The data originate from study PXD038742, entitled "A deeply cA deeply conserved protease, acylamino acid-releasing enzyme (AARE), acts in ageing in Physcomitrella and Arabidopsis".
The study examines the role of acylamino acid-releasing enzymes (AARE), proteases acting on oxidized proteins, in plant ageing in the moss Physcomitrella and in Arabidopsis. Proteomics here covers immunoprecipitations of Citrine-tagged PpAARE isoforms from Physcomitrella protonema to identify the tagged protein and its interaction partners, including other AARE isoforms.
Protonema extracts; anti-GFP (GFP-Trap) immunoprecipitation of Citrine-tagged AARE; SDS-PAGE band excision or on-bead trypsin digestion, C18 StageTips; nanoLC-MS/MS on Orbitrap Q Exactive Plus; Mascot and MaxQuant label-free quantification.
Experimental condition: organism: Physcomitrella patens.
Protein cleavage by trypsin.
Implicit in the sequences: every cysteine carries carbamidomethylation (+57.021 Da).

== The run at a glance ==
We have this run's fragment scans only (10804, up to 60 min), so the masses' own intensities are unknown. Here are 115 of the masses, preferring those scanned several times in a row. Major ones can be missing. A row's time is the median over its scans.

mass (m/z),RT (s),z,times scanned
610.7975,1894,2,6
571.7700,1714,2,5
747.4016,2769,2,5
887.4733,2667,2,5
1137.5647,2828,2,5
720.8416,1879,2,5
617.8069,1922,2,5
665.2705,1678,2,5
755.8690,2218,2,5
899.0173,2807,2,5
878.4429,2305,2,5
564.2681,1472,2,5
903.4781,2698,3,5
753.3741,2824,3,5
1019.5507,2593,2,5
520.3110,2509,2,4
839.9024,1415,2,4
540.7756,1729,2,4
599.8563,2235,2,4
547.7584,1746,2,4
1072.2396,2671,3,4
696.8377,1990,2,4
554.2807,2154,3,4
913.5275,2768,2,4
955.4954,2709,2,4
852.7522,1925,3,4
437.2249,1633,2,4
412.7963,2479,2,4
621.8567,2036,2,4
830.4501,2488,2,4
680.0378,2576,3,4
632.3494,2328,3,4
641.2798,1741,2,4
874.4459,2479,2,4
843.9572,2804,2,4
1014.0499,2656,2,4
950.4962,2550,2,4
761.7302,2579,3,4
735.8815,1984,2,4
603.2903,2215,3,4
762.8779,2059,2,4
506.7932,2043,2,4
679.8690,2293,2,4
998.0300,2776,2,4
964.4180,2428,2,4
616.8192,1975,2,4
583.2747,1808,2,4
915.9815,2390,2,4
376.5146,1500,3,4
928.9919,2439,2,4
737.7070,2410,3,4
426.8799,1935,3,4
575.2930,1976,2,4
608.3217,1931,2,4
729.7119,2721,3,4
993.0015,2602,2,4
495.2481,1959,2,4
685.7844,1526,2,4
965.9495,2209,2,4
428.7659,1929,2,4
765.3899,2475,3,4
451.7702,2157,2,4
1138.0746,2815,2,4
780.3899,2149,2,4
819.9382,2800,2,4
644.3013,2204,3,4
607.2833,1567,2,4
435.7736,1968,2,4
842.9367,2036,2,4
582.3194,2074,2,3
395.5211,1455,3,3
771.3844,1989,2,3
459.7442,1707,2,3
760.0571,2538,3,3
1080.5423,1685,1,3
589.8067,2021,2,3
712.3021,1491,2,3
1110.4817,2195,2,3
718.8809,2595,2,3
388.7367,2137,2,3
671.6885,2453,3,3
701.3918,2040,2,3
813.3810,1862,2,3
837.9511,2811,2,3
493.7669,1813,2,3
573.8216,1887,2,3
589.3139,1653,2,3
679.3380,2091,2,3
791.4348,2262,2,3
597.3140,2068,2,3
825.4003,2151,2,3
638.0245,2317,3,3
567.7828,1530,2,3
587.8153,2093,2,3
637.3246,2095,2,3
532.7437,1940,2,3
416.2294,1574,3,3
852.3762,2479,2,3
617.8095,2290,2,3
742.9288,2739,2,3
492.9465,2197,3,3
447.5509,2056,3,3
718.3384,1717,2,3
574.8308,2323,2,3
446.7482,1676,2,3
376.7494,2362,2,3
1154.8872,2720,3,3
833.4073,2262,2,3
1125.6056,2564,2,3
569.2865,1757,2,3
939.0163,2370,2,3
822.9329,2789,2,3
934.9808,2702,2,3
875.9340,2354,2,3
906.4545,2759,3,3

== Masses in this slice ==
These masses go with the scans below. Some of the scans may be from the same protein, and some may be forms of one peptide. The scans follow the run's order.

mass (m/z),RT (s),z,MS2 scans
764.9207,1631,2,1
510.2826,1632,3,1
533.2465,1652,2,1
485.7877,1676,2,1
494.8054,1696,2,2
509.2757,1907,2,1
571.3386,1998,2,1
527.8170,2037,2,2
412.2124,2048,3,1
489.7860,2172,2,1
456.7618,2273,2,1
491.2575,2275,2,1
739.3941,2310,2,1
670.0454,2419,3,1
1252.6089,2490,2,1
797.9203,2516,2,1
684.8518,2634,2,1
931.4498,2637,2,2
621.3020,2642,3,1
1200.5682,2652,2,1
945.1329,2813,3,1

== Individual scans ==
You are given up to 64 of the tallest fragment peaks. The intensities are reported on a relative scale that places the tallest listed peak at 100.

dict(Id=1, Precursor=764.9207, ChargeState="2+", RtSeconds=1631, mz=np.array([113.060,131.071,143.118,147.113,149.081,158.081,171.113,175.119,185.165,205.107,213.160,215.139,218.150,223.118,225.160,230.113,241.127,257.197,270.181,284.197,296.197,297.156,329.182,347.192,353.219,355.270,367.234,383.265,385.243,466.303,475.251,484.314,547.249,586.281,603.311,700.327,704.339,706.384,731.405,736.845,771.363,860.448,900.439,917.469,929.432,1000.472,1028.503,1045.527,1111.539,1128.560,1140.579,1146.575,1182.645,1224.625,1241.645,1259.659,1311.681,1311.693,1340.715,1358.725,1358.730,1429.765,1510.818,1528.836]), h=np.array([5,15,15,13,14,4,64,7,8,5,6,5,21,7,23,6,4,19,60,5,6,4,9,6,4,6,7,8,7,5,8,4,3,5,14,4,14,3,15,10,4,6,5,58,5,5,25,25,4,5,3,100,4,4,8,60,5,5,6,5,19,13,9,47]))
Top hit: VAVLTQGEKQQEAK
Confidence in the match: 99%
Alternative assignments: -
Protein: Ribosomal protein (LOC112276879, A0A2K1IG67, Physcomitrium patens)
Assigned peaks: 147.113 [y1], 218.150 [y2], 347.192 [y3], 475.251 [y4], 603.311 [y5], 731.405 [y6], 860.448 [y7], 917.469 [y8], 1045.527 [y9], 1146.575 [y10], 1259.659 [y11], 1358.725 [y12], 1429.765 [y13], 171.113 [b2], 270.181 [b3], 383.265 [b4], 484.314 [b5], 1182.645 [b11], 1311.693 [b12], 329.182 [y3-H2O], 586.281 [y5-NH3], 900.439 [y8-NH3], 1028.503 [y9-NH3], 1128.560 [y10-H2O], 1241.645 [y11-H2O], 1340.715 [y12-H2O], 706.384 [y13-H2O(2+)], 466.303 [b5-H2O], 143.118 [a2], 355.270 [a4], 1528.836 [p], 185.165 [internal-VL-CO], 213.160 [internal-VL], 215.139 [internal-LT], 230.113 [internal-TQ], 284.197 [internal-AVL], 385.243 [internal-AVLT]

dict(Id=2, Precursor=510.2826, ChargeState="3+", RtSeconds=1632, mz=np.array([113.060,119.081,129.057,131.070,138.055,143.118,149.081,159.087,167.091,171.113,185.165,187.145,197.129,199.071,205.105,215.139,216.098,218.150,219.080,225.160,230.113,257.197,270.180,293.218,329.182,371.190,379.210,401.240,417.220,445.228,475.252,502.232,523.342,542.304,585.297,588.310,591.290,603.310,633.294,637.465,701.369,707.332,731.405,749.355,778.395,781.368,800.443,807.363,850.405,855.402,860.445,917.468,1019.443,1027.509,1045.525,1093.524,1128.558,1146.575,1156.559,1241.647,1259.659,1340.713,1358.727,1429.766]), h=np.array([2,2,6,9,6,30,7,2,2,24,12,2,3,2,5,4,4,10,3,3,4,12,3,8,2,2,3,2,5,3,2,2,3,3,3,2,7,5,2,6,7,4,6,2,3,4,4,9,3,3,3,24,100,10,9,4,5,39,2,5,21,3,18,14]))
Same neutral mass as scan 1, at another charge and at about the same time. Shared peaks include scan 1's y6, y7, y8, y9, y10, y11, y12 and y13.
Top hit: VAVLTQGEKQQEAK
Confidence in the match: 99%
Alternative assignments: -
Protein: Ribosomal protein (LOC112276879, A0A2K1IG67, Physcomitrium patens)
Assigned peaks: 218.150 [y2], 475.252 [y4], 603.310 [y5], 731.405 [y6], 860.445 [y7], 917.468 [y8], 1045.525 [y9], 1146.575 [y10], 1259.659 [y11], 1358.727 [y12], 1429.766 [y13], 171.113 [b2], 270.180 [b3], 329.182 [y3-H2O], 585.297 [y5-H2O], 1027.509 [y9-H2O], 1128.558 [y10-H2O], 1241.647 [y11-H2O], 1340.713 [y12-H2O], 143.118 [a2], 187.145 [internal-LT-CO], 197.129 [internal-LT-H2O], 215.139 [internal-LT], 230.113 [internal-TQ]

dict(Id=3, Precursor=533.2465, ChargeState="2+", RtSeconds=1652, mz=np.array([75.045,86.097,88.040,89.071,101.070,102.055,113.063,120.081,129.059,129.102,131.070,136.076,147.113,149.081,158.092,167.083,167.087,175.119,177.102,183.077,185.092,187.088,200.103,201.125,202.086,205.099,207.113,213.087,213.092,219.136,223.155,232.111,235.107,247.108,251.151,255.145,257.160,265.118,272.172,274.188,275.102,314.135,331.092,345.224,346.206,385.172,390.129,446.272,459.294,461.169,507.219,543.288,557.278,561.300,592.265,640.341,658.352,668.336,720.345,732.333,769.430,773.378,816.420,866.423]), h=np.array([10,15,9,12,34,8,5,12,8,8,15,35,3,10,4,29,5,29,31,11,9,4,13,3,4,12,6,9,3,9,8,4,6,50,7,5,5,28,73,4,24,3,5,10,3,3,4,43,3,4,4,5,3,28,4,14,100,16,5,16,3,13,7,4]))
Top hit: EYDPDTAVR
Confidence in the match: 99%
Alternative assignments: -
Protein: Ribosomal protein (LOC112276879, A0A2K1IG67, Physcomitrium patens)
Assigned peaks: 175.119 [y1], 274.188 [y2], 345.224 [y3], 446.272 [y4], 561.300 [y5], 658.352 [y6], 773.378 [y7], 158.092 [y1-NH3], 257.160 [y2-NH3], 543.288 [y5-H2O], 640.341 [y6-H2O], 275.102 [b2-H2O], 390.129 [b3-H2O], 102.055 [a1], 265.118 [a2], 185.092 [internal-DP-CO], 213.087 [internal-DP], 314.135 [internal-PDT], 385.172 [internal-PDTA], 88.040 [imm(D)], 136.076 [imm(Y)]

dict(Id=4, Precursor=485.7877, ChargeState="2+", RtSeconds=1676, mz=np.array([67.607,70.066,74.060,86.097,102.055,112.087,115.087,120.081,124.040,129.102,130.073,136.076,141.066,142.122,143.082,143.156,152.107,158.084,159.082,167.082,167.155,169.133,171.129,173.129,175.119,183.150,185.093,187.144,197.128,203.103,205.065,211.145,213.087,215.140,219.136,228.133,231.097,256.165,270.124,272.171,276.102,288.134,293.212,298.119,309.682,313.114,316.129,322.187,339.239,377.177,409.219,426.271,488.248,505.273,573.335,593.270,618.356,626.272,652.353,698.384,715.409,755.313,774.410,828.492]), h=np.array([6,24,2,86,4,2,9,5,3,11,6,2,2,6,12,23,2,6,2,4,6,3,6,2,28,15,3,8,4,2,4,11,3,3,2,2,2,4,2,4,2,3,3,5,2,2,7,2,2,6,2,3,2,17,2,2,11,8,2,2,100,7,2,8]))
Top hit: AALPLKSDR
Confidence in the match: 99%
Alternative assignments: -
Protein: Ribosomal protein (LOC112276879, A0A2K1IG67, Physcomitrium patens)
Assigned peaks: 175.119 [y1], 377.177 [y3], 505.273 [y4], 618.356 [y5], 309.682 [y5(2+)], 715.409 [y6], 828.492 [y7], 143.082 [b2], 256.165 [b3], 488.248 [y4-NH3], 698.384 [y6-NH3], 115.087 [a2], 183.150 [internal-LP-CO], 211.145 [internal-LP], 339.239 [internal-PLK], 426.271 [internal-PLKS], 70.066 [imm(P)], 86.097 [imm(L/I)], 112.087 [imm(R-NH3)]

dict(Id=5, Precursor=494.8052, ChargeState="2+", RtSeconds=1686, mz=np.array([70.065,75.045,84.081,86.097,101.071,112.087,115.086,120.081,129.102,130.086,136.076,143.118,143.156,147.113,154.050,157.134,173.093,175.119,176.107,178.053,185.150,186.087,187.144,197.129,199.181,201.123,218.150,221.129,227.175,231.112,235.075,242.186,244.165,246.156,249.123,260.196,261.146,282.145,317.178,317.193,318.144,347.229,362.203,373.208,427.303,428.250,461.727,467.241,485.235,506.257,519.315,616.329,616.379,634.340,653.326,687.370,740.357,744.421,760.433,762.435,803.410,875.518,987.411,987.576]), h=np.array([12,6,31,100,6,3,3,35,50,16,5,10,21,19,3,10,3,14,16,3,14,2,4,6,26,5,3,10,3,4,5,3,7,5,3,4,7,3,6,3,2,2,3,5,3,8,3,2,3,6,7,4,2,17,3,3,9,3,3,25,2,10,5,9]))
Top hit: LLKDTASLK
Confidence in the match: 99%
Alternative assignments: -
Protein: Ribosomal protein (LOC112276879, A0A2K1IG67, Physcomitrium patens)
Assigned peaks: 147.113 [y1], 260.196 [y2], 347.229 [y3], 519.315 [y5], 634.340 [y6], 762.435 [y7], 875.518 [y8], 227.175 [b2], 129.102 [y1-H2O], 130.086 [y1-NH3], 242.186 [y2-H2O], 201.123 [y4-NH3(2+)], 616.329 [y6-H2O], 744.421 [y7-H2O], 373.208 [y7-NH3(2+)], 199.181 [a2], 84.081 [imm(K-NH3)], 86.097 [imm(L/I)]

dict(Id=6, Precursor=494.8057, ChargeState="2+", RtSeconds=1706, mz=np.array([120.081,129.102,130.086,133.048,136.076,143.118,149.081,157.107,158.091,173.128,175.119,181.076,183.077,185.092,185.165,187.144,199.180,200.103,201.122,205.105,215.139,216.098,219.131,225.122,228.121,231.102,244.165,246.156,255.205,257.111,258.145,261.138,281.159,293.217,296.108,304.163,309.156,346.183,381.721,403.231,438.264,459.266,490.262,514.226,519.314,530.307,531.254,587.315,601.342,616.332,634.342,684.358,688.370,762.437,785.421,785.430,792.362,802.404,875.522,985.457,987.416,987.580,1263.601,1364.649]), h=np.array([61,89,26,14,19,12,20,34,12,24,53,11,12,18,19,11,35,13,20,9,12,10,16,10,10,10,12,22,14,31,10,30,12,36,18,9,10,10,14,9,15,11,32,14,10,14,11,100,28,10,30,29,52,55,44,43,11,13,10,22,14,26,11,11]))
Same precursor as scan 5 and at about the same time. Shared peaks include that scan's y5, y6, y7 and y8.
Top hit: LLKDTASLK
Confidence in the match: 99%
Alternative assignments: -
Protein: Ribosomal protein (LOC112276879, A0A2K1IG67, Physcomitrium patens)
Assigned peaks: 519.314 [y5], 634.342 [y6], 762.437 [y7], 381.721 [y7(2+)], 875.522 [y8], 438.264 [y8(2+)], 129.102 [y1-H2O], 130.086 [y1-NH3], 201.122 [y4-NH3(2+)], 616.332 [y6-H2O], 199.180 [a2]

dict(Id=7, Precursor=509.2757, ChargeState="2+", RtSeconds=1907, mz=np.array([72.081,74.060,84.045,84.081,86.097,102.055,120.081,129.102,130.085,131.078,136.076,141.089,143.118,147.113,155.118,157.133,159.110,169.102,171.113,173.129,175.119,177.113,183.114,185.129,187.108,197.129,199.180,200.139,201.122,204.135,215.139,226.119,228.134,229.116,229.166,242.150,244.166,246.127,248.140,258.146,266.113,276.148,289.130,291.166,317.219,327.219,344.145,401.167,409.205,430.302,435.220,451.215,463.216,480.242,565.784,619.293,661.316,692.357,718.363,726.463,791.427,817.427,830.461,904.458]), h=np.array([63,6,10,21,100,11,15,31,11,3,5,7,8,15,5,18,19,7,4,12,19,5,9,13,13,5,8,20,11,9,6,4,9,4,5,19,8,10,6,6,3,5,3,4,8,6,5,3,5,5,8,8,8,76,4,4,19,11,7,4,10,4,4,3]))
Top hit: ISVVEDVEK
Confidence in the match: 99%
Alternative assignments: -
Protein: Small ribosomal subunit protein uS5 (LOC112276636, A9TNL0, Physcomitrium patens)
Assigned peaks: 147.113 [y1], 619.293 [y5], 718.363 [y6], 817.427 [y7], 904.458 [y8], 201.122 [b2], 129.102 [y1-H2O], 130.085 [y1-NH3], 258.146 [y2-H2O], 183.114 [b2-H2O], 173.129 [a2], 344.145 [internal-VED], 72.081 [imm(V)], 84.045 [imm(E-H2O)], 84.081 [imm(K-NH3)], 86.097 [imm(L/I)], 102.055 [imm(E)]

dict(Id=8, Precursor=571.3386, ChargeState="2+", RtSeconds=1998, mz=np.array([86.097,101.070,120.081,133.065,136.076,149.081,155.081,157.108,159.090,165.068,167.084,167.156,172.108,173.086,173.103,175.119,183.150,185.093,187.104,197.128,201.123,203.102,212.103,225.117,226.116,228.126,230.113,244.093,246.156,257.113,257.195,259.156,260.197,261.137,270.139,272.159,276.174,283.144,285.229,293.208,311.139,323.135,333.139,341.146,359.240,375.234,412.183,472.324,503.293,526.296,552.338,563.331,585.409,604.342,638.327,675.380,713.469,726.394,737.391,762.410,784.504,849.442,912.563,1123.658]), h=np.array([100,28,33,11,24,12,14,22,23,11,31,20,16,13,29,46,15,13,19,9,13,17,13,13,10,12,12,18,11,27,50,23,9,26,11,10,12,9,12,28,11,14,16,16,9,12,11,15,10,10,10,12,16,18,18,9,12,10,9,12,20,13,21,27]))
Top hit: QTQAQILIAR
Confidence in the match: 99%
Alternative assignments: -
Protein: AAA+ ATPase domain-containing protein (LOC112279944, A0A2K1KUF1, Physcomitrium patens)
Assigned peaks: 175.119 [y1], 246.156 [y2], 359.240 [y3], 472.324 [y4], 585.409 [y5], 293.208 [y5(2+)], 713.469 [y6], 784.504 [y7], 912.563 [y8], 230.113 [b2], 157.108 [y1-H2O], 212.103 [b2-H2O], 341.146 [b3-NH3], 412.183 [b4-NH3], 101.070 [a1], 86.097 [imm(L/I)]

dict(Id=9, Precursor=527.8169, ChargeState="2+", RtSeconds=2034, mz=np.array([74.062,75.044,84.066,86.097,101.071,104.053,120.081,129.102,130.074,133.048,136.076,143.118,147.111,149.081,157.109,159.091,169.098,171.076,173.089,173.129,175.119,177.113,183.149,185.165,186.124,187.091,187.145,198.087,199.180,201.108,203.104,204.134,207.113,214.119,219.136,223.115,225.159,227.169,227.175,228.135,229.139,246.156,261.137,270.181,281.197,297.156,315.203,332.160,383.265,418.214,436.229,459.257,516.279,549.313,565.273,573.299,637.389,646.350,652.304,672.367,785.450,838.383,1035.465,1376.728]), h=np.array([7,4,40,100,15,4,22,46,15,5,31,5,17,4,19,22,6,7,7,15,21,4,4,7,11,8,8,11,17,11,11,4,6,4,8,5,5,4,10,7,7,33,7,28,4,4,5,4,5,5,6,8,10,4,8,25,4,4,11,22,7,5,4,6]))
Top hit: GVLIVGGPGTGK
Confidence in the match: 99%
Alternative assignments: -
Protein: AAA+ ATPase domain-containing protein (LOC112279944, A0A2K1KUF1, Physcomitrium patens)
Assigned peaks: 147.111 [y1], 204.134 [y2], 459.257 [y5], 516.279 [y6], 573.299 [y7], 672.367 [y8], 785.450 [y9], 270.181 [b3], 383.265 [b4], 186.124 [y2-H2O], 129.102 [a2], 214.119 [internal-VGG], 86.097 [imm(L/I)]

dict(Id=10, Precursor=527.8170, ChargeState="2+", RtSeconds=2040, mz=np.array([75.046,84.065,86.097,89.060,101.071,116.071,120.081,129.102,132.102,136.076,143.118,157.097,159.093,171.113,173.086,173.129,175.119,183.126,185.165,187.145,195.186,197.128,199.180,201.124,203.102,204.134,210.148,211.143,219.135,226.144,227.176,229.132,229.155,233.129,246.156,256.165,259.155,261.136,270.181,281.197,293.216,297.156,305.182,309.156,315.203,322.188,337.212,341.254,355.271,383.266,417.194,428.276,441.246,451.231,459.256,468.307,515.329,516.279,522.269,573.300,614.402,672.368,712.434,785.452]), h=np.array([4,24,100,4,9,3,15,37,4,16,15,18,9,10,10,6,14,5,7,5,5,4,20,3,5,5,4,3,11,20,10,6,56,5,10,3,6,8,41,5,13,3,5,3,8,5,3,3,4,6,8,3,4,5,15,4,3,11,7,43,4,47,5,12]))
The same precursor as scan 9 and at about the same time. The peaks in common include scan 9's b3, b4, y2, y5, y6, y7, y8 and y9.
Top hit: GVLIVGGPGTGK
Confidence in the match: 99%
Alternative assignments: -
Protein: AAA+ ATPase domain-containing protein (LOC112279944, A0A2K1KUF1, Physcomitrium patens)
Assigned peaks: 204.134 [y2], 305.182 [y3], 459.256 [y5], 516.279 [y6], 573.300 [y7], 672.368 [y8], 785.452 [y9], 157.097 [b2], 270.181 [b3], 383.266 [b4], 441.246 [y5-H2O], 129.102 [a2], 355.271 [a4], 199.180 [internal-LI-CO], 227.176 [internal-LI], 86.097 [imm(L/I)]

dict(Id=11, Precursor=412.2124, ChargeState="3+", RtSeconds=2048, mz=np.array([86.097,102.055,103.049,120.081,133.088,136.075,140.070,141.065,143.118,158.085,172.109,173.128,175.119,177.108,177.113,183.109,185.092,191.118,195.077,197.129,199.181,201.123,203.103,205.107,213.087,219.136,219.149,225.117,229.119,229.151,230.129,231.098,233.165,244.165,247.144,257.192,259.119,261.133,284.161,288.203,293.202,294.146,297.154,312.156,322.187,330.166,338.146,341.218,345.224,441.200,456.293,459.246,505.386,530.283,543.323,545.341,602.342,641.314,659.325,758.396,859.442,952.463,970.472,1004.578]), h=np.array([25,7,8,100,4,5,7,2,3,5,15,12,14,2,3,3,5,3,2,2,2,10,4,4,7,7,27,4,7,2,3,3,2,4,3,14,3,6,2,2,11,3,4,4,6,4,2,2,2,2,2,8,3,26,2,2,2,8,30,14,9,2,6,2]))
Top hit: FVETVEAHFR
Confidence in the match: 99%
Alternative assignments: -
Protein: a variant or close relative of Ribosomal protein (LOC112276879, A0A2K1IG67, Physcomitrium patens)
Assigned peaks: 175.119 [y1], 322.187 [y2], 459.246 [y3], 230.129 [y3(2+)], 530.283 [y4], 659.325 [y5], 330.166 [y5(2+)], 758.396 [y6], 859.442 [y7], 247.144 [b2], 641.314 [y5-H2O], 970.472 [y8-H2O], 219.149 [a2], 173.128 [internal-TV-CO], 201.123 [internal-TV], 203.103 [internal-ET-CO], 213.087 [internal-ET-H2O], 229.119 [internal-VE], 231.098 [internal-ET], 338.146 [internal-EAH], 102.055 [imm(E)], 120.081 [imm(F)]

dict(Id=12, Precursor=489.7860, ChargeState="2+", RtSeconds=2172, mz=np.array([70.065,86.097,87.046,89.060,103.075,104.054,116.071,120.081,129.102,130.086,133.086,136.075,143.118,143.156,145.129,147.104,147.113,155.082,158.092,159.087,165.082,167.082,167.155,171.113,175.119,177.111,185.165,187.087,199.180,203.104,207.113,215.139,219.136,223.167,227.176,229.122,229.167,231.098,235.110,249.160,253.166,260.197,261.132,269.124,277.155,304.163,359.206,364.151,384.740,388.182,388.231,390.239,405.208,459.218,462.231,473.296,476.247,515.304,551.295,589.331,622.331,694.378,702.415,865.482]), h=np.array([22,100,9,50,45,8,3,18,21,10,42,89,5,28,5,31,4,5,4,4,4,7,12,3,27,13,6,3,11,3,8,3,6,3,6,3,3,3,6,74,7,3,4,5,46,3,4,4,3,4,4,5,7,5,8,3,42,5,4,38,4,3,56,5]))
Top hit: LYLIATER
Confidence in the match: 99%
Alternative assignments: -
Protein: AAA+ ATPase domain-containing protein (LOC112279944, A0A2K1KUF1, Physcomitrium patens)
Assigned peaks: 175.119 [y1], 304.163 [y2], 405.208 [y3], 476.247 [y4], 589.331 [y5], 702.415 [y6], 865.482 [y7], 277.155 [b2], 390.239 [b3], 158.092 [y1-NH3], 388.182 [y3-NH3], 459.218 [y4-NH3], 249.160 [a2], 199.180 [internal-LI-CO], 203.104 [internal-TE-CO], 227.176 [internal-LI], 231.098 [internal-TE], 86.097 [imm(L/I)], 136.075 [imm(Y)]

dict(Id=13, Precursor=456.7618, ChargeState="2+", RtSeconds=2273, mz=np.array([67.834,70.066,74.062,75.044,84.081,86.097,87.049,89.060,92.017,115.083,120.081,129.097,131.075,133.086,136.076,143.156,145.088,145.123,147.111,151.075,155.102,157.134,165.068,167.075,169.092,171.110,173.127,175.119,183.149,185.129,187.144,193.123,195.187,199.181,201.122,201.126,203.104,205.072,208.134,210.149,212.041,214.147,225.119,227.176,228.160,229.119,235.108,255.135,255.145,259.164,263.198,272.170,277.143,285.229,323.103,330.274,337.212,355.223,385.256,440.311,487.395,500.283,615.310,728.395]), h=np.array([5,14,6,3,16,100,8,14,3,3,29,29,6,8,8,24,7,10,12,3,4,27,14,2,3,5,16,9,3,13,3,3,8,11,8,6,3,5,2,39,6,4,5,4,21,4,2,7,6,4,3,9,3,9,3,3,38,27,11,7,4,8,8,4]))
Top hit: ALLDDIPR
Confidence in the match: 99%
Alternative assignments: -
Protein: AAA+ ATPase domain-containing protein (LOC112279944, A0A2K1KUF1, Physcomitrium patens)
Assigned peaks: 175.119 [y1], 272.170 [y2], 385.256 [y3], 500.283 [y4], 615.310 [y5], 728.395 [y6], 185.129 [b2], 255.145 [y2-NH3], 157.134 [a2], 70.066 [imm(P)], 86.097 [imm(L/I)]

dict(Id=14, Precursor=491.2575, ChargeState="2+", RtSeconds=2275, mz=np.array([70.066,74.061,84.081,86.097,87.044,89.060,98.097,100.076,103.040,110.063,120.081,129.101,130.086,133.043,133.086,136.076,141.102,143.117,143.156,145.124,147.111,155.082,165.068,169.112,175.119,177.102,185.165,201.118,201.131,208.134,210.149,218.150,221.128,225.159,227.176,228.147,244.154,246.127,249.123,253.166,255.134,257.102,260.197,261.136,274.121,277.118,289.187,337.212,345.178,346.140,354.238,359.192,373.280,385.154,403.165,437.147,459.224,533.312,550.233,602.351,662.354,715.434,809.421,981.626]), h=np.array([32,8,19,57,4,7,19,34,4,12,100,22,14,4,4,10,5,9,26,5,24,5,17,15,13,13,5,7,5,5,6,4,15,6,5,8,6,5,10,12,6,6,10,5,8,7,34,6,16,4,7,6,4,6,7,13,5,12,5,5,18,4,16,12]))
Top hit: ATFECLLK
Confidence in the match: 99%
Alternative assignments: -
Protein: Small ribosomal subunit protein uS5 (LOC112276636, A9TNL0, Physcomitrium patens)
Assigned peaks: 147.111 [y1], 260.197 [y2], 373.280 [y3], 533.312 [y4], 662.354 [y5], 809.421 [y6], 129.101 [y1-H2O], 130.086 [y1-NH3], 155.082 [b2-H2O], 385.154 [internal-ECL-H2O], 403.165 [internal-ECL], 437.147 [internal-FEC], 550.233 [internal-FECL], 74.061 [imm(T)], 84.081 [imm(K-NH3)], 86.097 [imm(L/I)], 120.081 [imm(F)], 133.043 [imm(C(cam))]

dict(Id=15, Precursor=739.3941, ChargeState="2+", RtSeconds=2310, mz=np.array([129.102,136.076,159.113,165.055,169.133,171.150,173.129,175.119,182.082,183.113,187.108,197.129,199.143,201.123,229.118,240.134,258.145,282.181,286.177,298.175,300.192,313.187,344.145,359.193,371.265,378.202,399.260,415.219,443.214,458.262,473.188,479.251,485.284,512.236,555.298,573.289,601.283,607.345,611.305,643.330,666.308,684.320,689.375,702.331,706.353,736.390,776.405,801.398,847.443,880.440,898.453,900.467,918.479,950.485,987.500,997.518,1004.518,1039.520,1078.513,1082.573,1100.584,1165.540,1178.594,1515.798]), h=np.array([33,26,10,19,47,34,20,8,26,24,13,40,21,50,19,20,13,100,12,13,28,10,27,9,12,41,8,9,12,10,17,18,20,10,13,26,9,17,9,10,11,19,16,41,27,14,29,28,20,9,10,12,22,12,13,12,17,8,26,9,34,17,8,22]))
Relative to scan 7, the neutral mass is about 460.24 Da heavier. The peaks in common include that scan's b2. Moved by the same mass: scan 7's y1 to 607.345 (y5 here), y6 to 1178.594 (y10 here).
Top hit: ISVVEDVEKTPVY
Confidence in the match: 99%
Alternative assignments: -
Protein: Small ribosomal subunit protein uS5 (LOC112276636, A9TNL0, Physcomitrium patens)
Assigned peaks: 182.082 [y1], 378.202 [y3], 479.251 [y4], 607.345 [y5], 736.390 [y6], 950.485 [y8], 1178.594 [y10], 201.123 [b2], 300.192 [b3], 399.260 [b4], 643.330 [b6], 1100.584 [b10], 183.113 [b2-H2O], 282.181 [b3-H2O], 1082.573 [b10-H2O], 173.129 [a2], 371.265 [a4], 286.177 [internal-SVV], 298.175 [internal-TPV], 344.145 [internal-VED], 359.193 [internal-EKT], 415.219 [internal-SVVE], 443.214 [internal-VVED], 458.262 [internal-VEKT], 473.188 [internal-EDVE], 136.076 [imm(Y)]

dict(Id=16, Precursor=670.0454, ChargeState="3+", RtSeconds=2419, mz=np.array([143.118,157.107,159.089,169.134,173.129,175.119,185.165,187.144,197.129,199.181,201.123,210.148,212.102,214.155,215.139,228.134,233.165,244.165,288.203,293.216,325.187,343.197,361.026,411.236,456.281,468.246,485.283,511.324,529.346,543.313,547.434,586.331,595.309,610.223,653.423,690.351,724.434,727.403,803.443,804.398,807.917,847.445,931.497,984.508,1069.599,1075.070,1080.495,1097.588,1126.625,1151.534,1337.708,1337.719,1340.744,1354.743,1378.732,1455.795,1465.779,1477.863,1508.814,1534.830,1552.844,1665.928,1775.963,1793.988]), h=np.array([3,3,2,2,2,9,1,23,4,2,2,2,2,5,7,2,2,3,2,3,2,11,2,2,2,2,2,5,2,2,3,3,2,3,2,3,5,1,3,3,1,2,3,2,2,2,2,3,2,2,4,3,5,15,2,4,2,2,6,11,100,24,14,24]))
Top hit: TIQLPTPNVTEREQILR
Confidence in the match: 99%
Alternative assignments: -
Protein: AAA+ ATPase domain-containing protein (LOC112279944, A0A2K1KUF1, Physcomitrium patens)
Assigned peaks: 175.119 [y1], 288.203 [y2], 529.346 [y4], 1354.743 [y11], 1455.795 [y12], 1552.844 [y13], 1665.928 [y14], 1793.988 [y15], 215.139 [b2], 343.197 [b3], 456.281 [b4], 157.107 [y1-H2O], 1126.625 [y9-NH3], 1337.719 [y11-NH3], 1534.830 [y13-H2O], 1775.963 [y15-H2O], 197.129 [b2-H2O], 325.187 [b3-H2O], 187.144 [a2], 173.129 [internal-VT-CO], 201.123 [internal-VT], 212.102 [internal-PN]

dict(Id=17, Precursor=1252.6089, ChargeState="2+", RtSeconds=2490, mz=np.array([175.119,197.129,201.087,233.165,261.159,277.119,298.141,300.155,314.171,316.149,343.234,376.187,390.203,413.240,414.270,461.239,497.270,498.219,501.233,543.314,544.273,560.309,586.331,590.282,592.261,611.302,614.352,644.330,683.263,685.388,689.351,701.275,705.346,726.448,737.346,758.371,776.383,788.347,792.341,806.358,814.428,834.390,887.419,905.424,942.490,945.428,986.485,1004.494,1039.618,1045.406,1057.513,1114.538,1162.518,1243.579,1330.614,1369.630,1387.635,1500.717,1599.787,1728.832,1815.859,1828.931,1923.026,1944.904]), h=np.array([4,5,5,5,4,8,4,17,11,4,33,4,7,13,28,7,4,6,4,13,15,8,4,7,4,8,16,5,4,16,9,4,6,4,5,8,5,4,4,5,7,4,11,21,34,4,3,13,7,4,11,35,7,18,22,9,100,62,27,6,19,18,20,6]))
Top hit: VAELFESEVLGSEGDGAEAAEAPVK
Confidence in the match: 99%
Alternative assignments: -
Protein: Ribosomal protein (LOC112276879, A0A2K1IG67, Physcomitrium patens)
Assigned peaks: 343.234 [y3], 414.270 [y4], 543.314 [y5], 614.352 [y6], 685.388 [y7], 814.428 [y8], 942.490 [y10], 1057.513 [y11], 1114.538 [y12], 1243.579 [y13], 1330.614 [y14], 1387.635 [y15], 1500.717 [y16], 1599.787 [y17], 1728.832 [y18], 1815.859 [y19], 1944.904 [y20], 300.155 [b3], 413.240 [b4], 560.309 [b5], 689.351 [b6], 776.383 [b7], 905.424 [b8], 1004.494 [b9], 1369.630 [y15-H2O], 758.371 [b7-H2O], 887.419 [b8-H2O], 986.485 [b9-H2O], 197.129 [internal-PV], 201.087 [internal-AE], 233.165 [internal-LF-CO], 261.159 [internal-LF], 277.119 [internal-FE], 298.141 [internal-EAP], 314.171 [internal-AEL], 316.149 [internal-SEV], 390.203 [internal-ELF], 461.239 [internal-AELF]

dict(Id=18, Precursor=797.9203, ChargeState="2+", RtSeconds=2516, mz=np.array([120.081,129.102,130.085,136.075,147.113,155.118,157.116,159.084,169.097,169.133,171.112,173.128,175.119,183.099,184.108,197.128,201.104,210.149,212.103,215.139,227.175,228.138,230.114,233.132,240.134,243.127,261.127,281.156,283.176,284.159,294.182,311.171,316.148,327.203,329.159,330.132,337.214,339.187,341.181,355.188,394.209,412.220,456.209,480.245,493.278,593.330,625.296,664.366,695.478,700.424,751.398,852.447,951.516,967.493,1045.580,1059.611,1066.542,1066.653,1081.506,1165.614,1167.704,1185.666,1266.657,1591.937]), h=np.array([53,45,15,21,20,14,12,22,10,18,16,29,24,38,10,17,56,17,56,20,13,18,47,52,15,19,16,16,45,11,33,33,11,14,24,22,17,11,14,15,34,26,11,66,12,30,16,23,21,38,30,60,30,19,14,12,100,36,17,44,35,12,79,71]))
Top hit: AGTVTVDVTSAIGEFK
Confidence in the match: 99%
Alternative assignments: -
Protein: a variant or close relative of Ribosomal protein (LOC112276879, A0A2K1IG67, Physcomitrium patens)
Assigned peaks: 147.113 [y1], 294.182 [y2], 480.245 [y4], 593.330 [y5], 664.366 [y6], 751.398 [y7], 852.447 [y8], 951.516 [y9], 1066.542 [y10], 1165.614 [y11], 1266.657 [y12], 230.114 [b3], 129.102 [y1-H2O], 130.085 [y1-NH3], 212.103 [b3-H2O], 311.171 [b4-H2O], 412.220 [b5-H2O], 171.112 [internal-IG], 316.148 [internal-TVD], 120.081 [imm(F)]

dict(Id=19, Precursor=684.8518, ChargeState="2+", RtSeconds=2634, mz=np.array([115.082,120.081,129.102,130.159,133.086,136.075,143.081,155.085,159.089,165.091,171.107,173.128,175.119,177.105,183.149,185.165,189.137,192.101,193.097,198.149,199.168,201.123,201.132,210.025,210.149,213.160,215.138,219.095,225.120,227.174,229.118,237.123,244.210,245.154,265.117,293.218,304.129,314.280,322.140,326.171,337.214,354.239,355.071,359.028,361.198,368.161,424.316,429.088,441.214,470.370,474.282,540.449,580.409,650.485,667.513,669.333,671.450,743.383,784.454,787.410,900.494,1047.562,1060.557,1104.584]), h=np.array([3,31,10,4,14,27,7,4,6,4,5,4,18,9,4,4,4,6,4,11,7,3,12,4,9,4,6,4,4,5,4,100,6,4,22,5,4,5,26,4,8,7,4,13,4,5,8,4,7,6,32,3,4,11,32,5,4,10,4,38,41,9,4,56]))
Top hit: TYGFLTPDLWR
Confidence in the match: 99%
Alternative assignments: -
Protein: Small ribosomal subunit protein uS5 (LOC112276636, A9TNL0, Physcomitrium patens)
Assigned peaks: 175.119 [y1], 361.198 [y2], 474.282 [y3], 787.410 [y6], 900.494 [y7], 1047.562 [y8], 1104.584 [y9], 265.117 [b2], 322.140 [b3], 669.333 [y5-NH3], 304.129 [b3-H2O], 237.123 [a2], 201.123 [internal-DL-CO], 215.138 [internal-LT], 229.118 [internal-DL], 326.171 [internal-PDL], 368.161 [internal-YGF], 120.081 [imm(F)], 136.075 [imm(Y)]

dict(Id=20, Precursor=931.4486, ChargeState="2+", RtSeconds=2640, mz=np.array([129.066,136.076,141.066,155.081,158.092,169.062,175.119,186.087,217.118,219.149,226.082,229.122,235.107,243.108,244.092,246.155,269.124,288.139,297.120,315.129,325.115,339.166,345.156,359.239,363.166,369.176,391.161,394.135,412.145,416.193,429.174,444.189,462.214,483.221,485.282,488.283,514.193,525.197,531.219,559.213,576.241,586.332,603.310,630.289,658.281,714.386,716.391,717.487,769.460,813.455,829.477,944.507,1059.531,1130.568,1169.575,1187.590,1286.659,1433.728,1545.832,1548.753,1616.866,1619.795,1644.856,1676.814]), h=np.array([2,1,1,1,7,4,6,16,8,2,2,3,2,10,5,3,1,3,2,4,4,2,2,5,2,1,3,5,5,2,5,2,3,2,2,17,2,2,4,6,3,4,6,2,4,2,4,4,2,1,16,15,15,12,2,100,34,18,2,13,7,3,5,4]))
Top hit: NAGADFVGADDLIDEIAR
Confidence in the match: 99%
Alternative assignments: -
Protein: Ribosomal protein (LOC112276879, A0A2K1IG67, Physcomitrium patens)
Assigned peaks: 175.119 [y1], 246.155 [y2], 359.239 [y3], 488.283 [y4], 603.310 [y5], 716.391 [y6], 829.477 [y7], 944.507 [y8], 1059.531 [y9], 1130.568 [y10], 1187.590 [y11], 1286.659 [y12], 1433.728 [y13], 1548.753 [y14], 1619.795 [y15], 1676.814 [y16], 186.087 [b2], 243.108 [b3], 429.174 [b5], 576.241 [b6], 1169.575 [y11-H2O], 169.062 [b2-NH3], 226.082 [b3-NH3], 297.120 [b4-NH3], 412.145 [b5-NH3], 559.213 [b6-NH3], 658.281 [b7-NH3], 158.092 [a2], 129.066 [internal-AG], 244.092 [internal-GAD], 315.129 [internal-AGAD], 391.161 [internal-GADF]

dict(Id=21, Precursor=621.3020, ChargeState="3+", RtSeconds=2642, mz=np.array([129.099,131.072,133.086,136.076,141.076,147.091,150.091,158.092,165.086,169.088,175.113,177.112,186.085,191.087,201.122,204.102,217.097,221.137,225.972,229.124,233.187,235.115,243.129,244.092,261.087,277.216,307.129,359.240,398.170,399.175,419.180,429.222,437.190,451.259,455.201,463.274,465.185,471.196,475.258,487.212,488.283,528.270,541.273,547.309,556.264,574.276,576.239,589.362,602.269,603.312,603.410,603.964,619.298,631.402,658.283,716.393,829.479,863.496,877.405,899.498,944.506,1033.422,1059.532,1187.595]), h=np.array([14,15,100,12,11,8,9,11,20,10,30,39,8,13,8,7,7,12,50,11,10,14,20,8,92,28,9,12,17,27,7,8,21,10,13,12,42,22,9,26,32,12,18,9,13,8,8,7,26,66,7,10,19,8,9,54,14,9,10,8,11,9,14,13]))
Same neutral mass as scan 20, in a different charge state and at about the same time. Recurring here: scan 20's y3, y4, y5, y6, y7, y8, y9 and y11.
Top hit: NAGADFVGADDLIDEIAR
Confidence in the match: 99%
Alternative assignments: -
Protein: Ribosomal protein (LOC112276879, A0A2K1IG67, Physcomitrium patens)
Assigned peaks: 359.240 [y3], 488.283 [y4], 603.312 [y5], 716.393 [y6], 829.479 [y7], 944.506 [y8], 1059.532 [y9], 1187.595 [y11], 186.085 [b2], 576.239 [b6], 1033.422 [b11], 658.283 [b7-NH3], 158.092 [a2], 244.092 [internal-GAD]

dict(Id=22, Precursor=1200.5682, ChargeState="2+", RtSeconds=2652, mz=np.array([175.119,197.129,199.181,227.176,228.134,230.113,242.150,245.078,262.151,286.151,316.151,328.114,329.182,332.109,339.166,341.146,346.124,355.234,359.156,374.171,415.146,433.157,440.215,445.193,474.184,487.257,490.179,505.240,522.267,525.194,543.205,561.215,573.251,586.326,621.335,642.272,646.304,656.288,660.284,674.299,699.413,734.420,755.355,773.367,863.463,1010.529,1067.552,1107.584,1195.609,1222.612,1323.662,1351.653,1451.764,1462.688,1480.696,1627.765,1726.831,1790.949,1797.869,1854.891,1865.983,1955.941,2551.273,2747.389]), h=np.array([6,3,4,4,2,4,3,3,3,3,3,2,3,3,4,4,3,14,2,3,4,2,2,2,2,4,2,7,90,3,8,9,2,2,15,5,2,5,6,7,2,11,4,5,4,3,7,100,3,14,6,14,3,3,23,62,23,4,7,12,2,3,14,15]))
Top hit: ISDETGAVFEEDPFELVPYSR
Confidence in the match: 99%
Alternative assignments: -
Protein: a variant or close relative of AAA+ ATPase domain-containing protein (LOC112279944, A0A2K1KUF1, Physcomitrium patens)
Assigned peaks: 175.119 [y1], 262.151 [y2], 522.267 [y4], 621.335 [y5], 734.420 [y6], 863.463 [y7], 1010.529 [y8], 1107.584 [y9], 1222.612 [y10], 1351.653 [y11], 1480.696 [y12], 1627.765 [y13], 1726.831 [y14], 1797.869 [y15], 1854.891 [y16], 1955.941 [y17], 316.151 [b3], 445.193 [b4], 674.299 [b7], 773.367 [b8], 505.240 [y4-NH3], 1462.688 [y12-H2O], 656.288 [b7-H2O], 755.355 [b8-H2O], 646.304 [a7], 197.129 [internal-VP], 228.134 [internal-GAV], 230.113 [internal-TGA], 245.078 [internal-DE], 328.114 [internal-DET-H2O], 329.182 [internal-TGAV], 332.109 [internal-SDE], 346.124 [internal-DET], 359.156 [internal-ETGA], 374.171 [internal-PFE], 433.157 [internal-SDET], 487.257 [internal-PFEL], 586.326 [internal-PFELV]

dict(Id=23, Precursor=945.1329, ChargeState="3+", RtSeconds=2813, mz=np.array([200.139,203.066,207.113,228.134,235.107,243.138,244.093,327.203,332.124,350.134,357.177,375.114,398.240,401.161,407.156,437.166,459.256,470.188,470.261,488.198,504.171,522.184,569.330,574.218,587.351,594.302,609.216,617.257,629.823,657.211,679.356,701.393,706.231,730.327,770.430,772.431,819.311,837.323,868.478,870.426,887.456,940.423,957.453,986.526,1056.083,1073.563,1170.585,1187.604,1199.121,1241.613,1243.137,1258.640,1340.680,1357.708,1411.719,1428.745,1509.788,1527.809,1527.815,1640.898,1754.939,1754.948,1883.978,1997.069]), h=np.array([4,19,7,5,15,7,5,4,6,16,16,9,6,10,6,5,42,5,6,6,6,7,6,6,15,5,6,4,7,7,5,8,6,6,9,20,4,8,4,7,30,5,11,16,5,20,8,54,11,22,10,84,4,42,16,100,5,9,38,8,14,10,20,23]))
Top hit: SDFSGDDLLENLVAVANSVDANKPSGAK
Confidence in the match: 99%
Alternative assignments: -
Protein: a variant or close relative of Ribosomal protein (LOC112276879, A0A2K1IG67, Physcomitrium patens)
Assigned peaks: 459.256 [y5], 587.351 [y6], 701.393 [y7], 772.431 [y8], 887.456 [y9], 986.526 [y10], 1073.563 [y11], 1187.604 [y12], 594.302 [y12(2+)], 1258.640 [y13], 629.823 [y13(2+)], 1357.708 [y14], 679.356 [y14(2+)], 1428.745 [y15], 1527.815 [y16], 1640.898 [y17], 1754.939 [y18], 1883.978 [y19], 1997.069 [y20], 1199.121 [y24(2+)], 203.066 [b2], 350.134 [b3], 437.166 [b4], 609.216 [b6], 837.323 [b8], 200.139 [y2-H2O], 870.426 [y9-NH3], 1241.613 [y13-NH3], 1340.680 [y14-NH3], 1411.719 [y15-NH3], 332.124 [b3-H2O], 706.231 [b7-H2O], 819.311 [b8-H2O], 207.113 [internal-FS-CO], 228.134 [internal-NL], 235.107 [internal-FS], 244.093 [internal-EN], 327.203 [internal-NLV], 357.177 [internal-LEN], 375.114 [internal-SGDD], 398.240 [internal-NLVA], 407.156 [internal-DFSG], 470.261 [internal-LLEN]

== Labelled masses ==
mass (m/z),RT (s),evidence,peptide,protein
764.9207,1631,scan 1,VAVLTQGEKQQEAK,Ribosomal protein (A0A2K1IG67)
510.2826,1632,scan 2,VAVLTQGEKQQEAK,Ribosomal protein (A0A2K1IG67)
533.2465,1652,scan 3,EYDPDTAVR,Ribosomal protein (A0A2K1IG67)
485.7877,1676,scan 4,AALPLKSDR,Ribosomal protein (A0A2K1IG67)
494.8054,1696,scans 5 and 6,LLKDTASLK,Ribosomal protein (A0A2K1IG67)
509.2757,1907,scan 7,ISVVEDVEK,Small ribosomal subunit protein uS5 (A9TNL0)
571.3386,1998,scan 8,QTQAQILIAR,AAA+ ATPase domain-containing protein (A0A2K1KUF1)
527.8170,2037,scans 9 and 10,GVLIVGGPGTGK,AAA+ ATPase domain-containing protein (A0A2K1KUF1)
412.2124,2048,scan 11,FVETVEAHFR,a variant or close relative of Ribosomal protein (A0A2K1IG67)
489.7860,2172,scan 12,LYLIATER,AAA+ ATPase domain-containing protein (A0A2K1KUF1)
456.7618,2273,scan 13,ALLDDIPR,AAA+ ATPase domain-containing protein (A0A2K1KUF1)
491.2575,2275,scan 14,ATFECLLK,Small ribosomal subunit protein uS5 (A9TNL0)
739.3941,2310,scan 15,ISVVEDVEKTPVY,Small ribosomal subunit protein uS5 (A9TNL0)
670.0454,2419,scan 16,TIQLPTPNVTEREQILR,AAA+ ATPase domain-containing protein (A0A2K1KUF1)
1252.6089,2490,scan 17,VAELFESEVLGSEGDGAEAAEAPVK,Ribosomal protein (A0A2K1IG67)
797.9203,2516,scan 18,AGTVTVDVTSAIGEFK,a variant or close relative of Ribosomal protein (A0A2K1IG67)
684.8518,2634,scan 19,TYGFLTPDLWR,Small ribosomal subunit protein uS5 (A9TNL0)
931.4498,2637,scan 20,NAGADFVGADDLIDEIAR,Ribosomal protein (A0A2K1IG67)
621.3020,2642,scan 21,NAGADFVGADDLIDEIAR,Ribosomal protein (A0A2K1IG67)
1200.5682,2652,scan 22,ISDETGAVFEEDPFELVPYSR,a variant or close relative of AAA+ ATPase domain-containing protein (A0A2K1KUF1)
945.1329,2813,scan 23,SDFSGDDLLENLVAVANSVDANKPSGAK,a variant or close relative of Ribosomal protein (A0A2K1IG67)

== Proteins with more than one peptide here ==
- Scans 1, 2, 3, 4, 5, 6, 11, 17, 18, 20, 21 and 23: 9 peptides of Ribosomal protein (LOC112276879, A0A2K1IG67, Physcomitrium patens) or of its close relatives.
- Scans 7, 14, 15 and 19: 4 peptides of Small ribosomal subunit protein uS5 (LOC112276636, A9TNL0, Physcomitrium patens). These scans cover residues 228-246 and 268-280 of its 280 residues.
- Scans 8, 9, 10, 12, 13, 16 and 22: 6 peptides of AAA+ ATPase domain-containing protein (LOC112279944, A0A2K1KUF1, Physcomitrium patens) or of its close relatives.